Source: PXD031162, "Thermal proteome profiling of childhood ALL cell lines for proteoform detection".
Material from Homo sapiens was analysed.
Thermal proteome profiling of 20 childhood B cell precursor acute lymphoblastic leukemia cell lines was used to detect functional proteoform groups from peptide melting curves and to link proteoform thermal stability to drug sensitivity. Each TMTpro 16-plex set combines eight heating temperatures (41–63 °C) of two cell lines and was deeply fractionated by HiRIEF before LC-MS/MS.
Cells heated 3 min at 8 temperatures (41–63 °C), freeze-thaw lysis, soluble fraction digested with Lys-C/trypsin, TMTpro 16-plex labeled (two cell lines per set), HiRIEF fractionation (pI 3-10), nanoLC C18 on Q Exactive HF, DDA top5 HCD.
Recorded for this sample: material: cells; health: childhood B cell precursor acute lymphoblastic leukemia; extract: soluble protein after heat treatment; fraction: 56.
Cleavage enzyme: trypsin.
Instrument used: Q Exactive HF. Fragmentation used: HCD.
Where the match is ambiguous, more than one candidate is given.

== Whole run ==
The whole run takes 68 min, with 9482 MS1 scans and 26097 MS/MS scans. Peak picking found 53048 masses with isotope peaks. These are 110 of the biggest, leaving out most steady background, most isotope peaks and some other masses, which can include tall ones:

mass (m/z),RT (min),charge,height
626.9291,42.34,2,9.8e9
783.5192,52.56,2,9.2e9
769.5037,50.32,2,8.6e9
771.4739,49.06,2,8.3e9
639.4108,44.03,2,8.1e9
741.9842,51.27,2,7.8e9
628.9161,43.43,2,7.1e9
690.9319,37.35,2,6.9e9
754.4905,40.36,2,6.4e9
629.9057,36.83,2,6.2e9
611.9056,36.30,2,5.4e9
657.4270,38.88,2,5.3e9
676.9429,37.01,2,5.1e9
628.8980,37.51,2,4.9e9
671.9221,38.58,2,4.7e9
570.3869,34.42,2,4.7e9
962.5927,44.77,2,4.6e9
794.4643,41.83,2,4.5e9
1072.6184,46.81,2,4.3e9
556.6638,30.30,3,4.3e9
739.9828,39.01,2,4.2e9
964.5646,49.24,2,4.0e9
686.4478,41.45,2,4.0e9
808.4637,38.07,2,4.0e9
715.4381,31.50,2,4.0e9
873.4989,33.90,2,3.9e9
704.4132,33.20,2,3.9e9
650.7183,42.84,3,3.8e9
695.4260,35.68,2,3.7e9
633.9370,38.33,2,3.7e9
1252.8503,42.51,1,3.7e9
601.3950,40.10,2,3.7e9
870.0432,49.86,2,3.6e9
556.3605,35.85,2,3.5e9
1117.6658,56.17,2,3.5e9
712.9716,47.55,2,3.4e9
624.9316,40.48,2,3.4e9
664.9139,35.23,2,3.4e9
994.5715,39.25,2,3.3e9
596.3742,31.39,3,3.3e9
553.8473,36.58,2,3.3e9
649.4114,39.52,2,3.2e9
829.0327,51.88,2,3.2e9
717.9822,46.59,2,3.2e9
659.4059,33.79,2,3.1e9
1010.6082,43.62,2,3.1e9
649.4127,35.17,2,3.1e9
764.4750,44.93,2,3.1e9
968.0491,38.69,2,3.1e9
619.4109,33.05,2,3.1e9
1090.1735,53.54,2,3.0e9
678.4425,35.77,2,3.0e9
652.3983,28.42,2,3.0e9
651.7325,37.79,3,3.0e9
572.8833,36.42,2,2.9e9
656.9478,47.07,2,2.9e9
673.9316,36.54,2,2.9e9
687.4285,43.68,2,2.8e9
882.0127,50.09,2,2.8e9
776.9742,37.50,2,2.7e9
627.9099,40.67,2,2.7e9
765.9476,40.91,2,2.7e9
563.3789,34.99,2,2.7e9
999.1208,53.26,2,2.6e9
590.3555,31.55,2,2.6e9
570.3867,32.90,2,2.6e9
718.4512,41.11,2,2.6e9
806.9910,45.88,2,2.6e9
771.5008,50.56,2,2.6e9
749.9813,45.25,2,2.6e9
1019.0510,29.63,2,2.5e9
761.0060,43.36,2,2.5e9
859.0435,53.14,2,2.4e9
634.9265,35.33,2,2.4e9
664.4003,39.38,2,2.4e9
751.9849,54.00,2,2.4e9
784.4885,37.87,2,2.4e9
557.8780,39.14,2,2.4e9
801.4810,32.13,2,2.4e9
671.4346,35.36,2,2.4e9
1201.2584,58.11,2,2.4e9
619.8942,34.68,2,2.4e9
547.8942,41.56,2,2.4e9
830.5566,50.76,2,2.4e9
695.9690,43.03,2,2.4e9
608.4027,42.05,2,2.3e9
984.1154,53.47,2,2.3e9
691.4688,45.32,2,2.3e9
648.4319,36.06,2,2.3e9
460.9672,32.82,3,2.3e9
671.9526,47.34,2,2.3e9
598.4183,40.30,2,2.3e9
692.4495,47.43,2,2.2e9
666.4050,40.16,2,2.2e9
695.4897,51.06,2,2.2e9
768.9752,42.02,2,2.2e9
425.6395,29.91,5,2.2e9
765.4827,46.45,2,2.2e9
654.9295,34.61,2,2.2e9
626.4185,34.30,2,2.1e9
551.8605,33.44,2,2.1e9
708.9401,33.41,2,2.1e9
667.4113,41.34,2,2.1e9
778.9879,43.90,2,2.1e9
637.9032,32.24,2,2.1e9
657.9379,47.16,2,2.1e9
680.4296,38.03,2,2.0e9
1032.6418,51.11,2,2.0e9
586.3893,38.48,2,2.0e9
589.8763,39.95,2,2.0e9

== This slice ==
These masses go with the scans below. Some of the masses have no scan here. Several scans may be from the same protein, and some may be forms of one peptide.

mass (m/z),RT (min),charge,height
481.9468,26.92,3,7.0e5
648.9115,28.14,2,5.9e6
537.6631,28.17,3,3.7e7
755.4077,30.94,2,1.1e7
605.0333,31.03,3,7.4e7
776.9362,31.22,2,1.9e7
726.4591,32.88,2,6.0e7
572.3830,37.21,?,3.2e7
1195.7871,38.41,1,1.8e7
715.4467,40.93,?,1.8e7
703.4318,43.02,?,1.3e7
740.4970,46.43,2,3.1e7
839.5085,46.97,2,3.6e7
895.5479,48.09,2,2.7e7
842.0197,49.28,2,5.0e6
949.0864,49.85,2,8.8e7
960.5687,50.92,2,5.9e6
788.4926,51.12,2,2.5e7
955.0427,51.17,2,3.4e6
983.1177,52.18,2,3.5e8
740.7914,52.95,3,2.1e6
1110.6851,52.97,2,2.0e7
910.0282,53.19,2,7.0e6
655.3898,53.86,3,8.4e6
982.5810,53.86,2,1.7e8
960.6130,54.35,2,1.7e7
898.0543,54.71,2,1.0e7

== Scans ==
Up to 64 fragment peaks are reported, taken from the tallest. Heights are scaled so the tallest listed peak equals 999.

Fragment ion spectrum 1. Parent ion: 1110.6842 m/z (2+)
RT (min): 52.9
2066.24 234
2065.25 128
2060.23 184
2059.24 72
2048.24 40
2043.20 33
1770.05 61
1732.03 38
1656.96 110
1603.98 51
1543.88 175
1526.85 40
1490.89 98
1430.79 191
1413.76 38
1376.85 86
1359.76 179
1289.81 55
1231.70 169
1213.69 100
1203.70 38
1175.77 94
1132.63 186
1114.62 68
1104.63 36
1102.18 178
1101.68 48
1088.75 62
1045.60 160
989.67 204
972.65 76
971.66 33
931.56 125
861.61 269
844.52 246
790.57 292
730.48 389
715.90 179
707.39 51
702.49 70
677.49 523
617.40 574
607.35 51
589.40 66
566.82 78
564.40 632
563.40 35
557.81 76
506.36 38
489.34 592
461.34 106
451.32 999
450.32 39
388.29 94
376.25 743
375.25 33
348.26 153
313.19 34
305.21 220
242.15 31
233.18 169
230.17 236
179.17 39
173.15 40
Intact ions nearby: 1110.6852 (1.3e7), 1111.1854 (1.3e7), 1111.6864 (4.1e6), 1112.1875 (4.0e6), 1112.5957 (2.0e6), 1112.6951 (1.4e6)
Marked peaks:
internal IQ 242.15
intact tag 305.21
internal QAL 313.19
a_1 348.26
b_1 376.25
y_1 451.32
a_2 461.34
b_2 489.34
y_2 564.40
a_3 589.40
b_3 617.40
y_3 677.49
a_4 702.49
b_4 730.48
y_4 790.57
b_5 844.52
y_5 861.61
b_6 931.56
y_6-NH3 972.65
y_6 989.67
b_7 1045.60
precursor-H2O(2+) 1101.68
precursor-NH3(2+) 1102.18
a_8 1104.63
b_8-H2O 1114.62
b_8 1132.63
y_8 1175.77
a_9 1203.70
b_9-H2O 1213.69
b_9 1231.70
y_9 1289.81
b_10 1359.76
y_10 1376.85
b_11-NH3 1413.76
b_11 1430.79
y_11 1490.89
b_12-NH3 1526.85
b_12 1543.88
y_12 1603.98
b_13 1656.96
y_13 1732.03
b_14 1770.05
Peptide: [TMTpro]-AIQLNSNSVQALLLK[TMTpro]
Conf.: 99%

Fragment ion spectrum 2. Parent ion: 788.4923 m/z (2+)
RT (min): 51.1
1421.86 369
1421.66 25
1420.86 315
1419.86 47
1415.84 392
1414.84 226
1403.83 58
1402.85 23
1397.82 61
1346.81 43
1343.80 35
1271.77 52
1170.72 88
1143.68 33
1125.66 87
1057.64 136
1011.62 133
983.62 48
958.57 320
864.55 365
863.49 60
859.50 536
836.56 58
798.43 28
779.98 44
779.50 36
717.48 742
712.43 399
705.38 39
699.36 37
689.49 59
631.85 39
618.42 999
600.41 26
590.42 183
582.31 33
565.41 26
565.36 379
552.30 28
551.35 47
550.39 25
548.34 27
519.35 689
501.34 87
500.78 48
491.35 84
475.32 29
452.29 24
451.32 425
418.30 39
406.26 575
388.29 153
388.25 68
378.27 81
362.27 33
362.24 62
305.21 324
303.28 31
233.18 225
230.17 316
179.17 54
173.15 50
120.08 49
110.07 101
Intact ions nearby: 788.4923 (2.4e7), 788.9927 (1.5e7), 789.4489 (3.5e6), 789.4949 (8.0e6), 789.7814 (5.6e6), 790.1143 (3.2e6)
Marked peaks:
imm. F 120.08
intact tag 305.21
a_1 378.27
b_1 406.26
y_1 451.32
a_2 491.35
b_2-H2O 501.34
b_2 519.35
y_2-NH3 548.34
y_2 565.36
a_3 590.42
b_3-H2O 600.41
b_3 618.42
a_4 689.49
y_3 712.43
b_4 717.48
precursor-H2O(2+) 779.50
precursor-NH3(2+) 779.98
a_5 836.56
y_4 859.50
b_5 864.55
y_5 958.57
a_6 983.62
b_6 1011.62
y_6 1057.64
b_7 1125.66
y_7 1170.72
Peptide: [TMTpro]-TLVVFFNK[TMTpro]
Conf.: 99%

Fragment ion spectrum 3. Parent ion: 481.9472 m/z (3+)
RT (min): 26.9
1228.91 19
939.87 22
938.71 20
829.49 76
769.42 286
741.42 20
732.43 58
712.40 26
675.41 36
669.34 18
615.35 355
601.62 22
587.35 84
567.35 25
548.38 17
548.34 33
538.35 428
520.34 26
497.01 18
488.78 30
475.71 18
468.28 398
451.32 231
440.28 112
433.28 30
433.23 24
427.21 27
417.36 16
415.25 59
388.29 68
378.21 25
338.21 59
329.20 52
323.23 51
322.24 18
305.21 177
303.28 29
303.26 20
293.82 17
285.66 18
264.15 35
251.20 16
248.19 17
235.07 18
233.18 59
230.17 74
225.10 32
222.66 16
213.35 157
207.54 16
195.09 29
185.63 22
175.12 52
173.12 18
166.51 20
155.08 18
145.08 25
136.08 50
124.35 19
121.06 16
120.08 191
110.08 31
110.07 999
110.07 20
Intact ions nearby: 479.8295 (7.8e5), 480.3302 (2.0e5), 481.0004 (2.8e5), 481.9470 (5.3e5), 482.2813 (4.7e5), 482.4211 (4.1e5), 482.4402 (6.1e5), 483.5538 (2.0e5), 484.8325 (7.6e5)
Marked peaks:
imm. H 110.07
imm. F 120.08
imm. Y 136.08
internal PG 155.08
internal GH 195.09
internal HS 225.10
intact tag 305.21
y_3-H2O(2+) 329.20
y_3(2+) 338.21
y_5(2+) 415.25
a_1 440.28
y_1 451.32
b_1 468.28
y_6(2+) 488.78
y_2-H2O 520.34
y_2 538.35
a_2 587.35
b_2 615.35
y_3 675.41
b_3 712.40
y_4 732.43
a_4 741.42
b_4 769.42
y_5 829.49
Peptide: [TMTpro]-YFPGHSK[TMTpro]
Conf.: 99%

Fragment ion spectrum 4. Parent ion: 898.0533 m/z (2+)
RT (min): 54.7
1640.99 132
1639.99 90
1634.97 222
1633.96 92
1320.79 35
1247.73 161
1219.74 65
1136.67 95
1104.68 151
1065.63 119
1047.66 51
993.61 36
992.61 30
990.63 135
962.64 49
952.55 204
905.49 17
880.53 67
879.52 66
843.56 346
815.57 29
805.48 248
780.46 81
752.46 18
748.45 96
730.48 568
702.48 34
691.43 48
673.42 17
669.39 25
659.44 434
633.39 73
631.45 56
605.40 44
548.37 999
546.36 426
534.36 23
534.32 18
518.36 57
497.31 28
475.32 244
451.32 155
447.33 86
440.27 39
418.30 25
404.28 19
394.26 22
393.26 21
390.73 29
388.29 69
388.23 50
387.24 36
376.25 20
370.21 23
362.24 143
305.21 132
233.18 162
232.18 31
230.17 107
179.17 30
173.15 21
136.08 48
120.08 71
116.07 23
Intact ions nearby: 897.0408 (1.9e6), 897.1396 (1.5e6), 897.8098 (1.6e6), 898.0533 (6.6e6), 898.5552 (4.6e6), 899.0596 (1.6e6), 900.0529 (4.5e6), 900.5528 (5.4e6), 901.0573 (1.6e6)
Marked peaks:
imm. F 120.08
intact tag 305.21
b_1 362.24
a_2 447.33
y_1 451.32
b_2 475.32
a_3 518.36
b_3 546.36
y_2 548.37
a_4 631.45
b_4 659.44
y_3-H2O 673.42
y_3 691.43
a_5 702.48
b_5 730.48
y_4 748.45
y_5 805.48
a_6 815.57
b_6 843.56
y_6 952.55
a_7 962.64
b_7 990.63
b_8 1047.66
y_7 1065.63
b_9 1104.68
y_8 1136.67
a_10 1219.74
b_10 1247.73
y_10 1320.79
Peptide: [TMTpro]-GLALALFGGE[Methyl]PK[TMTpro]
Conf.: 90%

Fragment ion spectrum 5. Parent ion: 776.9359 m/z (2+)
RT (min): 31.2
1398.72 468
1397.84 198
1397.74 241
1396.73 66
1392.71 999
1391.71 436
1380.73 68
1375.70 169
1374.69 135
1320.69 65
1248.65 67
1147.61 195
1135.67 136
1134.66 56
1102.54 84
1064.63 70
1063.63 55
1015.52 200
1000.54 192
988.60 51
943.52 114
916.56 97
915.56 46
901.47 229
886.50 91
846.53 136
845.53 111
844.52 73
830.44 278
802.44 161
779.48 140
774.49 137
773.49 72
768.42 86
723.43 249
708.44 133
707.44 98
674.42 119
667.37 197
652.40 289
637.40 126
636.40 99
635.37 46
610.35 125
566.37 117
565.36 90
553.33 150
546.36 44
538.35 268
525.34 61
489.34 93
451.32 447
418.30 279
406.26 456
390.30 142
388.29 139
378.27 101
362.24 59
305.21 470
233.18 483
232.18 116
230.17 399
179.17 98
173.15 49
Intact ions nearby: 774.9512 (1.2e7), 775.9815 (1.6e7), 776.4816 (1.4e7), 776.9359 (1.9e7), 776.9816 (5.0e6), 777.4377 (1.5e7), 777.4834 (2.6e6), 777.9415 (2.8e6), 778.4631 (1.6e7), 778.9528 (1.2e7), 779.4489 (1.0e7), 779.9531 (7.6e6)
Marked peaks:
intact tag 305.21
a_1 378.27
b_1 406.26
y_1 451.32
a_2 525.34
y_2 538.35
b_2 553.33
b_3 610.35
y_3-NH3 635.37
y_3 652.40
b_4 667.37
y_4 723.43
precursor-NH3(2+) 768.42
a_5 802.44
b_5 830.44
y_5 886.50
b_6 901.47
y_6 943.52
y_7 1000.54
b_7 1015.52
y_8 1147.61
Peptide: [TMTpro]-TFGGYANSK[TMTpro]
Conf.: 99%

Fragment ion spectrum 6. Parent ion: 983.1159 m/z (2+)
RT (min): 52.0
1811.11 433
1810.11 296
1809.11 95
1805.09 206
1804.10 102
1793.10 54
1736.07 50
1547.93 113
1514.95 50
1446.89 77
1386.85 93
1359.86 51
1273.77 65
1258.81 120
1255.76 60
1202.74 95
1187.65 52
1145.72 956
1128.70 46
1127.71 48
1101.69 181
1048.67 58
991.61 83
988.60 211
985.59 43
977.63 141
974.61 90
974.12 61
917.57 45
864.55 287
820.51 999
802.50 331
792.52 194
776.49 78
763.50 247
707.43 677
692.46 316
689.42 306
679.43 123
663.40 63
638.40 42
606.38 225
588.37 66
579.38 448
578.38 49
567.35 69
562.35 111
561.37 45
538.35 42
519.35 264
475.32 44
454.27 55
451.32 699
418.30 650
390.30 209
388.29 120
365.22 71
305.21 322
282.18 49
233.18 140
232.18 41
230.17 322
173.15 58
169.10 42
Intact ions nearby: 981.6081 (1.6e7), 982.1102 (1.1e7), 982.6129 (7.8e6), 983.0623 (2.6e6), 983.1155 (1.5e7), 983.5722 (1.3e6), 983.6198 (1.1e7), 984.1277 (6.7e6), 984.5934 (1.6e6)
Marked peaks:
internal PA 169.10
internal LPA 282.18
intact tag 305.21
a_1 390.30
b_1 418.30
y_1 451.32
internal PALTA 454.27
b_2 519.35
y_2-H2O 561.37
y_2-NH3 562.35
internal PALTAL 567.35
a_3 578.38
y_2 579.38
b_3-H2O 588.37
b_3 606.38
a_4 679.43
b_4-H2O 689.42
y_3 692.46
b_4 707.43
y_4 763.50
a_5 792.52
b_5-H2O 802.50
b_5 820.51
y_5 864.55
b_6 917.57
precursor-H2O(2+) 974.12
precursor-NH3(2+) 974.61
y_6 977.63
b_7 988.60
y_7 1048.67
b_8 1101.69
y_8-H2O 1127.71
y_8-NH3 1128.70
y_8 1145.72
b_9 1202.74
b_10-H2O 1255.76
y_9 1258.81
b_10 1273.77
y_10 1359.86
b_11 1386.85
y_11 1446.89
y_12 1547.93
Peptide: [TMTpro]-LTSTLPALTALQK[TMTpro]
Conf.: 99%

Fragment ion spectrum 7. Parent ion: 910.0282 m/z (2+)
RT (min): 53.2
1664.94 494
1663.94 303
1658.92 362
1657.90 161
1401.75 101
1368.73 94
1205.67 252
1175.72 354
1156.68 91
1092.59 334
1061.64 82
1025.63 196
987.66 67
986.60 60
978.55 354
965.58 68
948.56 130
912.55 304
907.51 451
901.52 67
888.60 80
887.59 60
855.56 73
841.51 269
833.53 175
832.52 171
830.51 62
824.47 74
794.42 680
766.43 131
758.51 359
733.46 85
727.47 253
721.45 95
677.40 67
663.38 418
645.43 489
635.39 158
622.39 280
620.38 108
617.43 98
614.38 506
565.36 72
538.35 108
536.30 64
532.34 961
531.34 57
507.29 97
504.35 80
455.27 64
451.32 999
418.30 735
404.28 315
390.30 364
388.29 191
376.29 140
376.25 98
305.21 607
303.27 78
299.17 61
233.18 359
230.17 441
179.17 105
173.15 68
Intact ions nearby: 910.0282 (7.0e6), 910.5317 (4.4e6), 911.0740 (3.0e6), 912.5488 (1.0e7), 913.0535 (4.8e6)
Marked peaks:
internal LAN 299.17
intact tag 305.21
a_1 390.30
b_1 418.30
y_1 451.32
a_2 504.35
b_2 532.34
y_2 614.38
a_3 635.39
b_3 663.38
y_3 727.47
a_4 766.43
b_4 794.42
y_4 841.51
precursor-NH3(2+) 901.52
b_5 907.51
y_5 912.55
b_6 978.55
y_6 1025.63
b_7 1092.59
y_7 1156.68
b_8 1205.67
b_9 1368.73
y_9 1401.75
Peptide: [TMTpro]-INMMLANLYK[TMTpro]
Conf.: 99%

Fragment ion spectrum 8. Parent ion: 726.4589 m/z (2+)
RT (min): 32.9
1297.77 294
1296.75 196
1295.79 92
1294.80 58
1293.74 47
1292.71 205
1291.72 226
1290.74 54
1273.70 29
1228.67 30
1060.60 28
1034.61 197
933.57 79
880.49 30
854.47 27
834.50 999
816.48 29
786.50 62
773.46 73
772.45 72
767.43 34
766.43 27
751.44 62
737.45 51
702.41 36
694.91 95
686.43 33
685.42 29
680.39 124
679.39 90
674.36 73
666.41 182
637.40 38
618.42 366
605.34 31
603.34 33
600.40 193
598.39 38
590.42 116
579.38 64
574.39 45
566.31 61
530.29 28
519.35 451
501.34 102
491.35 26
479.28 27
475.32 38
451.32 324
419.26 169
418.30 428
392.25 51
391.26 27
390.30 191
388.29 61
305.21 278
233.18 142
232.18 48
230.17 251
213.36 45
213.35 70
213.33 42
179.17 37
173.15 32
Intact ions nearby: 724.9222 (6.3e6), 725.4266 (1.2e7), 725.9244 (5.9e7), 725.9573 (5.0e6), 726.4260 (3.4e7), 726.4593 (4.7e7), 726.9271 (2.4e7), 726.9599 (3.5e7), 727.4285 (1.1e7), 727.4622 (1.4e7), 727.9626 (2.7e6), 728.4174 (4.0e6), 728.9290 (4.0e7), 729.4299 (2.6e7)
Marked peaks:
intact tag 305.21
a_1 390.30
b_1 418.30
y_1 451.32
a_2 491.35
b_2-H2O 501.34
b_2 519.35
y_2 579.38
a_3 590.42
b_3-H2O 600.40
b_3 618.42
y_3 666.41
y_4 737.45
b_5 786.50
y_5 834.50
y_6 933.57
y_7 1034.61
Peptide: [TMTpro]-ITVPASQK[TMTpro]
Conf.: 99%
Further peaks fit a co-eluting peptide: [TMTpro]-SSSISSFK[TMTpro]/2 at m/z 725.93, with b_2 479.28, b_3 566.31, y_2 598.39, y_3 685.42, b_5 766.43, y_4 772.45

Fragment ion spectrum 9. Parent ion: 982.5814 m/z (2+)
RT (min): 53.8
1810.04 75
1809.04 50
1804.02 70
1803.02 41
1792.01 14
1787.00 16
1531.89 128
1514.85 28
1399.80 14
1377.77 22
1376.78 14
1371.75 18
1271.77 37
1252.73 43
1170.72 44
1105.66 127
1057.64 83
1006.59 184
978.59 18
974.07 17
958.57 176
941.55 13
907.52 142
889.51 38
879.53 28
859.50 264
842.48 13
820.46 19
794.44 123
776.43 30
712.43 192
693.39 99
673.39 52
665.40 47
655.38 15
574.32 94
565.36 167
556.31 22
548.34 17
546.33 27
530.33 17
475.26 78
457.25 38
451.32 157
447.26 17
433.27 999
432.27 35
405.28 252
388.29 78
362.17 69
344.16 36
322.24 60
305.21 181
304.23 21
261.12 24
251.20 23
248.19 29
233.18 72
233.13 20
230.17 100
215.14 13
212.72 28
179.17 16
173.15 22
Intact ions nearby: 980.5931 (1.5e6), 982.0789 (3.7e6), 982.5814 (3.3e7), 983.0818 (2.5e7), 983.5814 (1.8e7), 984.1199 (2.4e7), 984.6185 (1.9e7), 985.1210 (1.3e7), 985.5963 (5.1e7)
Compared with scan 2, the neutral mass is about 388.18 Da heavier. Shared peaks include scan 2's y_1, y_2, y_3, y_4, y_5, y_6 and y_7. Shifted by that mass: that scan's b_1 to 794.44 (b_4 here), b_2 to 907.52 (b_5 here), b_3 to 1006.59 (b_6 here), b_4 to 1105.66 (b_7 here), b_5 to 1252.73 (b_8 here).
Marked peaks:
internal TL 215.14
internal PY-CO 233.13
internal PY 261.12
intact tag 305.21
internal PYT-H2O 344.16
internal PYT 362.17
a_1 405.28
b_1 433.27
y_1 451.32
internal PYTL 475.26
b_2 530.33
y_2-NH3 548.34
y_2 565.36
internal PYTLV 574.32
a_3 665.40
internal PYTLVV 673.39
b_3 693.39
y_3 712.43
b_4-H2O 776.43
b_4 794.44
y_4-NH3 842.48
y_4 859.50
a_5 879.53
b_5-H2O 889.51
b_5 907.52
y_5-NH3 941.55
y_5 958.57
precursor-NH3(2+) 974.07
a_6 978.59
b_6 1006.59
y_6 1057.64
b_7 1105.66
y_7 1170.72
b_8 1252.73
y_8 1271.77
b_9 1399.80
y_10-NH3 1514.85
y_10 1531.89
Peptide: [TMTpro]-QPYTLVVFFNK[TMTpro]
Conf.: 99%

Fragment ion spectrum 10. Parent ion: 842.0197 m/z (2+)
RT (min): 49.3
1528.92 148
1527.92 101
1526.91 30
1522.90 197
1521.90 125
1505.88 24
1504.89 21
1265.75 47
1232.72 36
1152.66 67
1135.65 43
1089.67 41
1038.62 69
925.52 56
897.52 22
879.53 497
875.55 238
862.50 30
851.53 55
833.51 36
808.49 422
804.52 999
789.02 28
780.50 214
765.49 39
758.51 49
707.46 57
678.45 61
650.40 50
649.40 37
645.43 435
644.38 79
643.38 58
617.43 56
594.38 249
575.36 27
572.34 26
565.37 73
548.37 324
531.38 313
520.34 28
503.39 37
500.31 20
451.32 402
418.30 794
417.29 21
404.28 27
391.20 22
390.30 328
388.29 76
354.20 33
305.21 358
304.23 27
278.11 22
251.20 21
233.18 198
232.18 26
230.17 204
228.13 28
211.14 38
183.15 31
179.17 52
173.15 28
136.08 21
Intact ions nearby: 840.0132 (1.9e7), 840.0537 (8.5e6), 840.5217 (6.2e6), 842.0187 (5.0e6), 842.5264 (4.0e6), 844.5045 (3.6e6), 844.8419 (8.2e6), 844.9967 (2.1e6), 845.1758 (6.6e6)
Marked peaks:
imm. Y 136.08
internal PL-CO 183.15
internal PL 211.14
internal LN 228.13
internal NY 278.11
intact tag 305.21
internal PLE[Methyl] 354.20
a_1 390.30
internal LNY 391.20
b_1 418.30
y_1 451.32
a_2 503.39
b_2 531.38
y_2 594.38
a_3 617.43
b_3 645.43
y_3 707.46
a_4 780.50
y_4 804.52
b_4 808.49
precursor-NH3(2+) 833.51
a_5 851.53
b_5-NH3 862.50
y_5 875.55
b_5 879.53
y_6 1038.62
b_7 1089.67
y_7 1152.66
b_8 1232.72
y_8 1265.75
Peptide: [TMTpro]-LLNYAPLE[Methyl]K[TMTpro]
Conf.: 90%

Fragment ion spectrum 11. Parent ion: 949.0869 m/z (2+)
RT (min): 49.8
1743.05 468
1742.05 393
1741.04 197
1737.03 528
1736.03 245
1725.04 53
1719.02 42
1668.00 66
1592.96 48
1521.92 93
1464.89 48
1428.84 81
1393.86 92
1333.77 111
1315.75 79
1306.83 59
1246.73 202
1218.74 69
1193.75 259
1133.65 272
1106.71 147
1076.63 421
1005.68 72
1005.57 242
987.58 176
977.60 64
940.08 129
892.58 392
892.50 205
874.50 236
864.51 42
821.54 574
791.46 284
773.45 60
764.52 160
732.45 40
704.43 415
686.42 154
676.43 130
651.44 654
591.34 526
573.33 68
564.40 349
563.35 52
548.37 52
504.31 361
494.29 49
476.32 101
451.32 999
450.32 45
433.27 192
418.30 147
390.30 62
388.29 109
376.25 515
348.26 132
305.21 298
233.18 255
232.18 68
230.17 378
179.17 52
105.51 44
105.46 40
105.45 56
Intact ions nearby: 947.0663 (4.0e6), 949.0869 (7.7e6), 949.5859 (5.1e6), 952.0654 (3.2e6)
Marked peaks:
intact tag 305.21
a_1 348.26
b_1 376.25
b_2 433.27
y_1 451.32
a_3 476.32
b_3 504.31
a_4 563.35
y_2 564.40
b_4-H2O 573.33
b_4 591.34
y_3 651.44
a_5 676.43
b_5-H2O 686.42
b_5 704.43
y_4 764.52
b_6-H2O 773.45
b_6 791.46
y_5 821.54
a_7 864.51
b_7-H2O 874.50
b_7 892.50
y_6 892.58
precursor-H2O(2+) 940.08
b_8-H2O 987.58
b_9 1076.63
y_8 1106.71
b_10 1133.65
y_9 1193.75
a_11 1218.74
b_11 1246.73
y_10 1306.83
b_12-H2O 1315.75
b_12 1333.77
y_11 1393.86
b_13-H2O 1428.84
y_12 1464.89
y_13 1521.92
Peptide: [TMTpro]-AGASISTLAGLSLK[TMTpro]
Conf.: 99%

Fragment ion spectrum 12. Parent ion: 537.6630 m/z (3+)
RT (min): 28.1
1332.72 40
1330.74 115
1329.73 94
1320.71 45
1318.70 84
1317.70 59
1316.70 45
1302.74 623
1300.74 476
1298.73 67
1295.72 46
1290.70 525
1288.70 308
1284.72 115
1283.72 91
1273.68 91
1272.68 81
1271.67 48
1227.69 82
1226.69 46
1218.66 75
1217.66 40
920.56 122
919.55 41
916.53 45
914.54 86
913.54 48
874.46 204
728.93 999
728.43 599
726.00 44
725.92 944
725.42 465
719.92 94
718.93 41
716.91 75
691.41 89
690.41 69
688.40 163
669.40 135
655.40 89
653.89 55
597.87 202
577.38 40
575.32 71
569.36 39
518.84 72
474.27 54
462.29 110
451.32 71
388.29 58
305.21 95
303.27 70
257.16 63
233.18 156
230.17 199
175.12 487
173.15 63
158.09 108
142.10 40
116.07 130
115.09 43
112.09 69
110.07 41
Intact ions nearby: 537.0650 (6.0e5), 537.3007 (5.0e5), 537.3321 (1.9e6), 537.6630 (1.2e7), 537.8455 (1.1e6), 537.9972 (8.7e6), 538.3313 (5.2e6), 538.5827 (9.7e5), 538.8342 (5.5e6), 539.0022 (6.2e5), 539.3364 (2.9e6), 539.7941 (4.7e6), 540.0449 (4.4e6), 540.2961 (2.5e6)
Marked peaks:
imm. R-NH3 112.09
y_1-NH3 158.09
y_1 175.12
y_2-NH3 257.16
intact tag 305.21
b_3(2+) 462.29
y_4 474.27
b_4(2+) 518.84
b_5(2+) 569.36
y_5 575.32
b_6(2+) 597.87
b_7(2+) 669.40
y_6 688.40
b_8(2+) 718.93
y_8 874.46
Peptide: [TMTpro]-K[TMTpro]GEITGE[Methyl]VR
Conf.: 60%
Not ruled out: [TMTpro]-K[TMTpro]GELTGE[Methyl]VR - 25%
I/L variants: identical fragment masses.

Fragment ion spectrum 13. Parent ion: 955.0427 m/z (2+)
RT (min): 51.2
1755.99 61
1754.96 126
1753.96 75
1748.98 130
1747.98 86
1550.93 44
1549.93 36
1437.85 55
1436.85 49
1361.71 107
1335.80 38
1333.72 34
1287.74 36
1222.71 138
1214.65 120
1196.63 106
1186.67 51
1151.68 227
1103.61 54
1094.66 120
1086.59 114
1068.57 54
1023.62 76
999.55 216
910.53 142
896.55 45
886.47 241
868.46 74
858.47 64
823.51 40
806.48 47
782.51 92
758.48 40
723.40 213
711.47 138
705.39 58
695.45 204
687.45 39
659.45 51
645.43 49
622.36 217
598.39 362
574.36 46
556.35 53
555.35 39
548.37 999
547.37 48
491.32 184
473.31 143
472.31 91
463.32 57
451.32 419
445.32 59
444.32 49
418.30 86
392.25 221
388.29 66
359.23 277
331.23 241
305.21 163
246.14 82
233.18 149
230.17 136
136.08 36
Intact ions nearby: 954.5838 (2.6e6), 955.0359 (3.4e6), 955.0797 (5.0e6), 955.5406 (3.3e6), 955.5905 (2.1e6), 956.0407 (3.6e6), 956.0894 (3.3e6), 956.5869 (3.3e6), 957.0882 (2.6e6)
Marked peaks:
imm. Y 136.08
intact tag 305.21
b_1 392.25
y_1 451.32
a_2 463.32
b_2 491.32
y_2 548.37
b_3 622.36
y_3 695.45
b_4-H2O 705.39
b_4 723.40
y_4-NH3 806.48
y_4 823.51
a_5 858.47
b_5-H2O 868.46
b_5 886.47
y_5 910.53
b_6 999.55
y_6 1023.62
b_7-H2O 1068.57
b_7 1086.59
y_7 1186.67
b_8-H2O 1196.63
b_8 1214.65
y_8 1287.74
a_9 1333.72
b_9 1361.71
Peptide: [TMTpro]-SVMTYLSQFPK[TMTpro]
Conf.: 99%

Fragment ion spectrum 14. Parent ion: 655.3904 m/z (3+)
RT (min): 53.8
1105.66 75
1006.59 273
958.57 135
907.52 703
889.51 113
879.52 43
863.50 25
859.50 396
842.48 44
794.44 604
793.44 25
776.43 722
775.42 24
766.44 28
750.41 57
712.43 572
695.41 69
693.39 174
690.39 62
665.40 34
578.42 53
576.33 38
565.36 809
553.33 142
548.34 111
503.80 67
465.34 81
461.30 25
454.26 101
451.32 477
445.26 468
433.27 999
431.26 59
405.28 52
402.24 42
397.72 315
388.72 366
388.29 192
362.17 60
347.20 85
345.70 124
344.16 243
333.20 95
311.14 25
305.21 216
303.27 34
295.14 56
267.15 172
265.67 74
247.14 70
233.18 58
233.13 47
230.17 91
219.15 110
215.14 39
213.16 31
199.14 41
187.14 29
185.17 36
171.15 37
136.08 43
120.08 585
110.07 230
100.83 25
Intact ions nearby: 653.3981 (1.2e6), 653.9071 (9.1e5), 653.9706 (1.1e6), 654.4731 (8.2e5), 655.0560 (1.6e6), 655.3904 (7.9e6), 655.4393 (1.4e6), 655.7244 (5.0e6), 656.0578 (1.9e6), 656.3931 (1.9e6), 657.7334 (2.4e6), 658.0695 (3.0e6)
Same neutral mass as scan 9, in a different charge state and at about the same time. Recurring here: scan 9's b_5, b_6, b_7, y_1, y_2, y_3, y_4 and y_5.
Marked peaks:
imm. F 120.08
imm. Y 136.08
internal VV-CO 171.15
internal LV-CO 185.17
internal TL-CO 187.14
internal VV 199.14
internal LV 213.16
internal TL 215.14
internal VF-CO 219.15
internal VF 247.14
internal FF-CO 267.15
internal FF 295.14
intact tag 305.21
internal PYT-H2O 344.16
internal PYT 362.17
a_1 405.28
b_1 433.27
y_1 451.32
y_2-NH3 548.34
y_2 565.36
a_3 665.40
b_3 693.39
y_3-NH3 695.41
y_3 712.43
y_10(2+) 766.44
b_4-H2O 776.43
b_4 794.44
y_4-NH3 842.48
y_4 859.50
a_5 879.52
b_5-H2O 889.51
b_5 907.52
y_5 958.57
b_6 1006.59
b_7 1105.66
Peptide: [TMTpro]-QPYTLVVFFNK[TMTpro]
Conf.: 99%

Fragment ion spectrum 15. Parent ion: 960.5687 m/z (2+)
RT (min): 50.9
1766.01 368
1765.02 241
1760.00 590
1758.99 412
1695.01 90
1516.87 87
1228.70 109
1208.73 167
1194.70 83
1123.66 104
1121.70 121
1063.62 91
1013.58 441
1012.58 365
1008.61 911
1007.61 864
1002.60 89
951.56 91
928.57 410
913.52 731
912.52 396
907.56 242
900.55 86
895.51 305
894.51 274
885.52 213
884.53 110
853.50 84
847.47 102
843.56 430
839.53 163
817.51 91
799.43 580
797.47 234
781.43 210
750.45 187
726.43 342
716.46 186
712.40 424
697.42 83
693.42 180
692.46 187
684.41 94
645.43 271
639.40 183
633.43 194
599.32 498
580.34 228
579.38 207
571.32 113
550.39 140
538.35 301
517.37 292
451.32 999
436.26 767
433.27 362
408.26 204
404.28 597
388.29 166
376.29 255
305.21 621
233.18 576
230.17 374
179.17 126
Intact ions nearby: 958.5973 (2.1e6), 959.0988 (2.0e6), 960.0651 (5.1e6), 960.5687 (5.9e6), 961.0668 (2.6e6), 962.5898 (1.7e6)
Marked peaks:
intact tag 305.21
a_1 376.29
b_1 404.28
y_1 451.32
b_2 517.37
y_2 579.38
b_3 645.43
y_3 692.46
b_4 716.46
b_5 817.51
y_4 839.53
b_6-H2O 900.55
y_5 1002.60
b_7-H2O 1063.62
b_8 1228.70
y_10 1516.87
Peptide: [TMTpro]-VIQATTYFLQK[TMTpro]
Conf.: 90%

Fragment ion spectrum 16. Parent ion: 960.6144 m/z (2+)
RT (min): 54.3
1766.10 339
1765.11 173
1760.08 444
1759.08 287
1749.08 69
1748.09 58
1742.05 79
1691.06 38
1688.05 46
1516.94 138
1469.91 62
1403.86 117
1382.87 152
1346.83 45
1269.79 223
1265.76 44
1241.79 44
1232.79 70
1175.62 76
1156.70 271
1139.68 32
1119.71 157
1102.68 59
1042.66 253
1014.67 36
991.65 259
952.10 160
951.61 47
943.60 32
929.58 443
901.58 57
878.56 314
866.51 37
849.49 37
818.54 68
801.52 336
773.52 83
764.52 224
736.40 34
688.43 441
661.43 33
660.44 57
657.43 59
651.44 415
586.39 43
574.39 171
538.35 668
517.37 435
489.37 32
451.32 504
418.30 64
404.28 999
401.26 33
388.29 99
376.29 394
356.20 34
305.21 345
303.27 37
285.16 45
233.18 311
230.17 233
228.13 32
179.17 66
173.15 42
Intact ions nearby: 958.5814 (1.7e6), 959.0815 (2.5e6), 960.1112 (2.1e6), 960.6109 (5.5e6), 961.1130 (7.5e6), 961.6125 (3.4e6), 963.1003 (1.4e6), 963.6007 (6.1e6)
Marked peaks:
internal NL 228.13
internal LGN 285.16
intact tag 305.21
internal NLQ 356.20
a_1 376.29
b_1 404.28
y_1 451.32
a_2 489.37
b_2 517.37
y_2 538.35
b_3 574.39
y_3 651.44
a_4 660.44
b_4 688.43
y_4 764.52
a_5 773.52
b_5 801.52
y_5 878.56
a_6 901.58
b_6 929.58
precursor-H2O(2+) 951.61
precursor-NH3(2+) 952.10
y_6 991.65
b_7 1042.66
y_7-NH3 1102.68
y_7 1119.71
b_8-NH3 1139.68
b_8 1156.70
y_8 1232.79
a_9 1241.79
b_9 1269.79
y_9 1346.83
b_10 1382.87
y_10 1403.86
b_11 1469.91
y_11 1516.94
Peptide: [TMTpro]-VLGNLQLNLLSK[TMTpro]
Conf.: 99%

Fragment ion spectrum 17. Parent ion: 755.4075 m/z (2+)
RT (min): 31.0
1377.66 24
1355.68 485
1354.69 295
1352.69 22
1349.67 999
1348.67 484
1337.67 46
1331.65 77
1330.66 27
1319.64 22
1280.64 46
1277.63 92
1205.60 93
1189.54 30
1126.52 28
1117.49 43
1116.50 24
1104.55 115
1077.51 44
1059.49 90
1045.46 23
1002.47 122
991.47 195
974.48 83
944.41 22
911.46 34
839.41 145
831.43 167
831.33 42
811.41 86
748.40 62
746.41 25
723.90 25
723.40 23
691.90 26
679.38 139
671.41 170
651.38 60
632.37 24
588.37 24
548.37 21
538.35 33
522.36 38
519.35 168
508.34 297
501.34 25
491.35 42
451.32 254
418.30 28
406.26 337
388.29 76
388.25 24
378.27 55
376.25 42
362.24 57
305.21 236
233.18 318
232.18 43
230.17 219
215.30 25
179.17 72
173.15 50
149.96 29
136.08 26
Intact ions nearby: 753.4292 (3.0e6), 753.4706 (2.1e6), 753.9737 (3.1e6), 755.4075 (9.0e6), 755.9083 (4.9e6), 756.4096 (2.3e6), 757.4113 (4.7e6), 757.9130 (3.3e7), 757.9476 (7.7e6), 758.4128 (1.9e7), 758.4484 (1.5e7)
Marked peaks:
imm. Y 136.08
intact tag 305.21
a_1 378.27
b_1 406.26
y_1 451.32
a_2 491.35
b_2-H2O 501.34
y_2 508.34
b_2 519.35
a_3 651.38
y_3 671.41
b_3 679.38
precursor-H2O(2+) 746.41
a_4 811.41
y_4 831.43
b_4 839.41
a_5 974.48
y_5 991.47
b_5 1002.47
b_6 1059.49
y_6 1104.55
Peptide: [TMTpro]-TLC[Carbamidomethyl]C[Carbamidomethyl]YGK[TMTpro]
Conf.: 99%

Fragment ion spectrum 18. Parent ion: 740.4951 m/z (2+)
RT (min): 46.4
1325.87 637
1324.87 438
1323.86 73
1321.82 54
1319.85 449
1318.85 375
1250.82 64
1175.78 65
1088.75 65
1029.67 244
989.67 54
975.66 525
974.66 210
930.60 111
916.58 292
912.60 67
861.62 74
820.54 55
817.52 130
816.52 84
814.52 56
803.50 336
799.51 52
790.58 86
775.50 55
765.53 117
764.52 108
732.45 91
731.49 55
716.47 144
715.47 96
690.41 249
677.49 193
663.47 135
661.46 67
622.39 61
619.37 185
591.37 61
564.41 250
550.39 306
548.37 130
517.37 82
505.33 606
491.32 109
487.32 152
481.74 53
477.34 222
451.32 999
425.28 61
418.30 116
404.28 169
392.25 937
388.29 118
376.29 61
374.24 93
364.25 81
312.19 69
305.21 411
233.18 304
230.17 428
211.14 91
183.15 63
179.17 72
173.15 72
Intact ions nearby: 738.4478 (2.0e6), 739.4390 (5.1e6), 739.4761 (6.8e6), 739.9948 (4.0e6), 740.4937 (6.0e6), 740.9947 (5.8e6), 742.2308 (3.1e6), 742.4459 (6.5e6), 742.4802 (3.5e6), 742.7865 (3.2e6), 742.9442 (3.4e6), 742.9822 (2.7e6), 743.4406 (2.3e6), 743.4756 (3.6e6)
Relative to scan 1, this peptide measures about 740.38 Da lighter. The peaks in common include scan 1's y_1, y_2, y_3, y_4, y_5 and y_6. Moved by the same mass: that scan's b_8 to 392.25 (b_1 here), b_9 to 491.32 (b_2 here), b_10 to 619.37 (b_3 here), b_11 to 690.41 (b_4 here), b_12 to 803.50 (b_5 here).
Marked peaks:
intact tag 305.21
a_1 364.25
b_1 392.25
y_1 451.32
b_2 491.32
y_2 564.41
a_3 591.37
b_3 619.37
y_3 677.49
b_4 690.41
precursor-H2O(2+) 731.49
a_5 775.50
y_4 790.58
b_5 803.50
y_5 861.62
b_6 916.58
y_6 989.67
b_7 1029.67
y_7 1088.75
Peptide: [TMTpro]-SVQALLLK[TMTpro]
Conf.: 99%

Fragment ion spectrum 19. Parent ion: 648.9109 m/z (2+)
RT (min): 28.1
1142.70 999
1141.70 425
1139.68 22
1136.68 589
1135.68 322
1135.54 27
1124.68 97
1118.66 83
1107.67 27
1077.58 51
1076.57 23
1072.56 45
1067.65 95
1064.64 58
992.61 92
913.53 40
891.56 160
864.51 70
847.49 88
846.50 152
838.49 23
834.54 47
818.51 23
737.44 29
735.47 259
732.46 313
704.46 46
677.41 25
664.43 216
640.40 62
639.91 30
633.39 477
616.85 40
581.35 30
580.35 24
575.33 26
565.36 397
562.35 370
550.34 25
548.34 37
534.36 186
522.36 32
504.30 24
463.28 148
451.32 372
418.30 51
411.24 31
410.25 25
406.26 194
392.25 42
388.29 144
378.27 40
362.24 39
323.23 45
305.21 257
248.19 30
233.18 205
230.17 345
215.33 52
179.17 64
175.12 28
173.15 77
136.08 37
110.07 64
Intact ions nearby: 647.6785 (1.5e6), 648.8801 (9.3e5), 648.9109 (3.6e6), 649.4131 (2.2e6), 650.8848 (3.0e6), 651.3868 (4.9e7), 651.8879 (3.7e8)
Marked peaks:
intact tag 305.21
a_1 378.27
b_1 406.26
y_1 451.32
b_2 463.28
a_3 534.36
y_2-NH3 548.34
b_3 562.35
y_2 565.36
b_4 633.39
precursor-H2O(2+) 639.91
y_3 664.43
a_5 704.46
b_5 732.46
y_4 735.47
a_6 818.51
y_5 834.54
b_6 846.50
y_6 891.56
Peptide: [TMTpro]-TGVAVNK[TMTpro]
Conf.: 99%

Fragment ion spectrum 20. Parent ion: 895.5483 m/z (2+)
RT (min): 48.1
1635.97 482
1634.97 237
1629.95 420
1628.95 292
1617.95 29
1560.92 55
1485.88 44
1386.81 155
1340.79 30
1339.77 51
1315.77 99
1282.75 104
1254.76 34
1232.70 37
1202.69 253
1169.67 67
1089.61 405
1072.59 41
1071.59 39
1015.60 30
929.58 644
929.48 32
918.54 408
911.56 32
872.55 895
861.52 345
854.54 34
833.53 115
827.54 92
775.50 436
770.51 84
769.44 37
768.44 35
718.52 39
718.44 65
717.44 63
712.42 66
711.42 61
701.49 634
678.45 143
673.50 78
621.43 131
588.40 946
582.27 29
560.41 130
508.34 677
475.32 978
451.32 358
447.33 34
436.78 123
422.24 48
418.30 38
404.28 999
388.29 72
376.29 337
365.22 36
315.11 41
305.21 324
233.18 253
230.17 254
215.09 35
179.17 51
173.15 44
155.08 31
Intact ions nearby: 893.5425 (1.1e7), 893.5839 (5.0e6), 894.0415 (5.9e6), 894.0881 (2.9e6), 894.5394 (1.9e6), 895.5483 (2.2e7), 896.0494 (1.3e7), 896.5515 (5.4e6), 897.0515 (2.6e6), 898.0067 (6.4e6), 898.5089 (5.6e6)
Marked peaks:
internal GP 155.08
intact tag 305.21
internal C[Carbamidomethyl]GP 315.11
internal PPGL 365.22
a_1 376.29
b_1 404.28
internal PPGLG 422.24
y_6(2+) 436.78
a_2 447.33
y_1 451.32
b_2 475.32
y_2 508.34
a_3 560.41
b_3 588.40
y_3 621.43
a_4 673.50
y_4 678.45
b_4 701.49
y_5 775.50
a_5 833.53
b_5 861.52
y_6 872.55
b_6 918.54
y_7 929.58
b_7 1015.60
y_8-NH3 1072.59
y_8 1089.61
b_9 1169.67
y_9 1202.69
a_10 1254.76
b_10 1282.75
y_10 1315.77
b_11 1339.77
y_11 1386.81
Peptide: [TMTpro]-VALLC[Carbamidomethyl]GPPGLGK[TMTpro]
Conf.: 99%

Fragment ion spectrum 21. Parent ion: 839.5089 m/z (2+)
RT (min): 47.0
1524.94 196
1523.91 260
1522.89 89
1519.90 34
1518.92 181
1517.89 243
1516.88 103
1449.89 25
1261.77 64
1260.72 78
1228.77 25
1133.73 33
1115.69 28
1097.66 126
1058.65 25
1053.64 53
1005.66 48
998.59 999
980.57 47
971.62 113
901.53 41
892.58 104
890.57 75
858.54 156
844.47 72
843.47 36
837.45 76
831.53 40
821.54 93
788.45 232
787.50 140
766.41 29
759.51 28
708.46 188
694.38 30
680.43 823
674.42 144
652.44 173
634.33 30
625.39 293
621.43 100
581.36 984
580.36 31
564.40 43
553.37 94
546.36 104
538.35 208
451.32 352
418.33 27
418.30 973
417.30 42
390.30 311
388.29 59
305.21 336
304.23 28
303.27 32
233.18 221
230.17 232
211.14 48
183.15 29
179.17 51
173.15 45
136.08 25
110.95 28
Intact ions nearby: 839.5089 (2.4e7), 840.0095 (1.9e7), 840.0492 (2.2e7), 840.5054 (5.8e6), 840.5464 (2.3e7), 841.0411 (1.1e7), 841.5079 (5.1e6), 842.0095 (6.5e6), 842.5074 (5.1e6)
Marked peaks:
imm. Y 136.08
internal PL-CO 183.15
internal PL 211.14
intact tag 305.21
a_1 390.30
b_1 418.30
y_1 451.32
y_2 538.35
a_2 553.37
b_2 581.36
y_3 625.39
a_3 652.44
b_3 680.43
y_4 788.45
b_5 890.57
y_5 901.53
y_6-H2O 980.57
y_6 998.59
b_6 1053.64
y_7 1097.66
y_8 1260.72
Peptide: [TMTpro]-LYVPLYSSK[TMTpro]
Conf.: 99%
Further peaks fit a co-eluting peptide: [TMTpro]-IQQLAISGLK[TMTpro]/2 at m/z 840.04, with b_2 546.36, y_2 564.40, y_3 621.43, b_3 674.42, y_4 708.46, b_4 787.50, y_5 821.54, b_5 858.54, y_6 892.58, b_6 971.62, y_7 1005.66, b_7 1058.65, y_8 1133.73, b_9 1228.77

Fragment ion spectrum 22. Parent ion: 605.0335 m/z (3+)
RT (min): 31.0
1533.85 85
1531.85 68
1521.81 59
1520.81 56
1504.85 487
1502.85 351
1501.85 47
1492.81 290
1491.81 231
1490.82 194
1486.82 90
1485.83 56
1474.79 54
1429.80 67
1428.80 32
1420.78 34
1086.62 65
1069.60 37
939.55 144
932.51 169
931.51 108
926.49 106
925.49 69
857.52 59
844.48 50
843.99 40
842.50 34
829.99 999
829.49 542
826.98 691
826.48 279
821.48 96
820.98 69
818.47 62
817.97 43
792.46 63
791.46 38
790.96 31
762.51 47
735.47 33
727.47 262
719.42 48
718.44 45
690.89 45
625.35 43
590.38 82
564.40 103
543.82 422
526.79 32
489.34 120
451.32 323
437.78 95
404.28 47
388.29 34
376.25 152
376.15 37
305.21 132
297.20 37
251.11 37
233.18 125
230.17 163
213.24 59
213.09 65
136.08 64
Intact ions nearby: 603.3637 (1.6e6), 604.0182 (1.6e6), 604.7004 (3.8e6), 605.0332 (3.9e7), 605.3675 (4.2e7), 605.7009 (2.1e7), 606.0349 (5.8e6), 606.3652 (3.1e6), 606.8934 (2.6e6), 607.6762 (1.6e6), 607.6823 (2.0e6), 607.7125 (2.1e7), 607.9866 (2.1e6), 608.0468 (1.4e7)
Marked peaks:
imm. Y 136.08
intact tag 305.21
internal PDY 376.15
b_1 376.25
b_5(2+) 437.78
y_1 451.32
b_2 489.34
b_7(2+) 543.82
y_2 564.40
b_3 590.38
b_8(2+) 625.35
b_4 718.44
y_9(2+) 719.42
y_3 727.47
y_4 842.50
b_5-NH3 857.52
y_5 939.55
b_7-NH3 1069.60
b_7 1086.62
Peptide: [TMTpro]-ALTQRPDYIK[TMTpro]
Conf.: 99%

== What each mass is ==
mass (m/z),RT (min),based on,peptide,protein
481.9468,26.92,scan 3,[TMTpro]-YFPGHSK[TMTpro],WDR82
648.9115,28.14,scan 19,[TMTpro]-TGVAVNK[TMTpro],FLNA
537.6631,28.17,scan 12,[TMTpro]-K[TMTpro]GEITGE[Methyl]VR (I or L uncertain),FLNA (or a close relative)
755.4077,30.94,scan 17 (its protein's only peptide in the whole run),[TMTpro]-TLC[Carbamidomethyl]C[Carbamidomethyl]YGK[TMTpro],CREBBP (or a close relative) (rests on one peptide)
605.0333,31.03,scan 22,[TMTpro]-ALTQRPDYIK[TMTpro],ANAPC7
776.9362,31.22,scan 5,[TMTpro]-TFGGYANSK[TMTpro],WDR82
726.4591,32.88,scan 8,[TMTpro]-ITVPASQK[TMTpro],BLNK
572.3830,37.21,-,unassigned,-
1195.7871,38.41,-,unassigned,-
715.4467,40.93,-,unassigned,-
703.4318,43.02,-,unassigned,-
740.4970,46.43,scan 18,[TMTpro]-SVQALLLK[TMTpro],ANAPC7
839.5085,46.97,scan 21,[TMTpro]-LYVPLYSSK[TMTpro],UBR5
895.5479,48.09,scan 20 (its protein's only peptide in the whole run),[TMTpro]-VALLC[Carbamidomethyl]GPPGLGK[TMTpro],CHTF18 (rests on one peptide)
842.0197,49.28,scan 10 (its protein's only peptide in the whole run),[TMTpro]-LLNYAPLE[Methyl]K[TMTpro],POLR2L (rests on one peptide)
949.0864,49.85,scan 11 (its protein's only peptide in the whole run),[TMTpro]-AGASISTLAGLSLK[TMTpro],DCTN4 (rests on one peptide)
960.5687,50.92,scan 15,[TMTpro]-VIQATTYFLQK[TMTpro],FNTB
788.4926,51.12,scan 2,[TMTpro]-TLVVFFNK[TMTpro],BLNK
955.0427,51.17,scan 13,[TMTpro]-SVMTYLSQFPK[TMTpro],FLNA (or a close relative)
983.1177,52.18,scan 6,[TMTpro]-LTSTLPALTALQK[TMTpro],BLNK
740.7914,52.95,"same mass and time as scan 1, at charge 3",[TMTpro]-AIQLNSNSVQALLLK[TMTpro],ANAPC7
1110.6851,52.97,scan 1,[TMTpro]-AIQLNSNSVQALLLK[TMTpro],ANAPC7
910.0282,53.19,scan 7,[TMTpro]-INMMLANLYK[TMTpro],ANAPC7
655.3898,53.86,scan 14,[TMTpro]-QPYTLVVFFNK[TMTpro],BLNK
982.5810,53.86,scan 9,[TMTpro]-QPYTLVVFFNK[TMTpro],BLNK
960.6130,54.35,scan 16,[TMTpro]-VLGNLQLNLLSK[TMTpro],EXOC7
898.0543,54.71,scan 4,[TMTpro]-GLALALFGGE[Methyl]PK[TMTpro],MCM2

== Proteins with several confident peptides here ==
- Scans 1, 7, 18 and 22: 4 peptides of Anaphase-promoting complex subunit 7 (ANAPC7, Q9UJX3). These scans cover residues 137-146, 331-345 and 434-443 of its 565 residues.
- Scans 2, 6, 8, 9 and 14: 4 peptides of B-cell linker protein (BLNK, Q8WV28). These scans cover residues 7-14, 149-161 and 381-391 of its 456 residues.
- Scans 3 and 5: 2 peptides of WD repeat-containing protein 82 (WDR82, Q6UXN9). These scans cover residues 102-108 and 231-239 of its 313 residues.
- Scans 12, 13 and 19: 3 peptides of Filamin-A (FLNA, P21333). These scans cover residues 256-266, 685-691 and 1801-1809 of its 2647 residues. 2 of the peptides could also come from a close relative.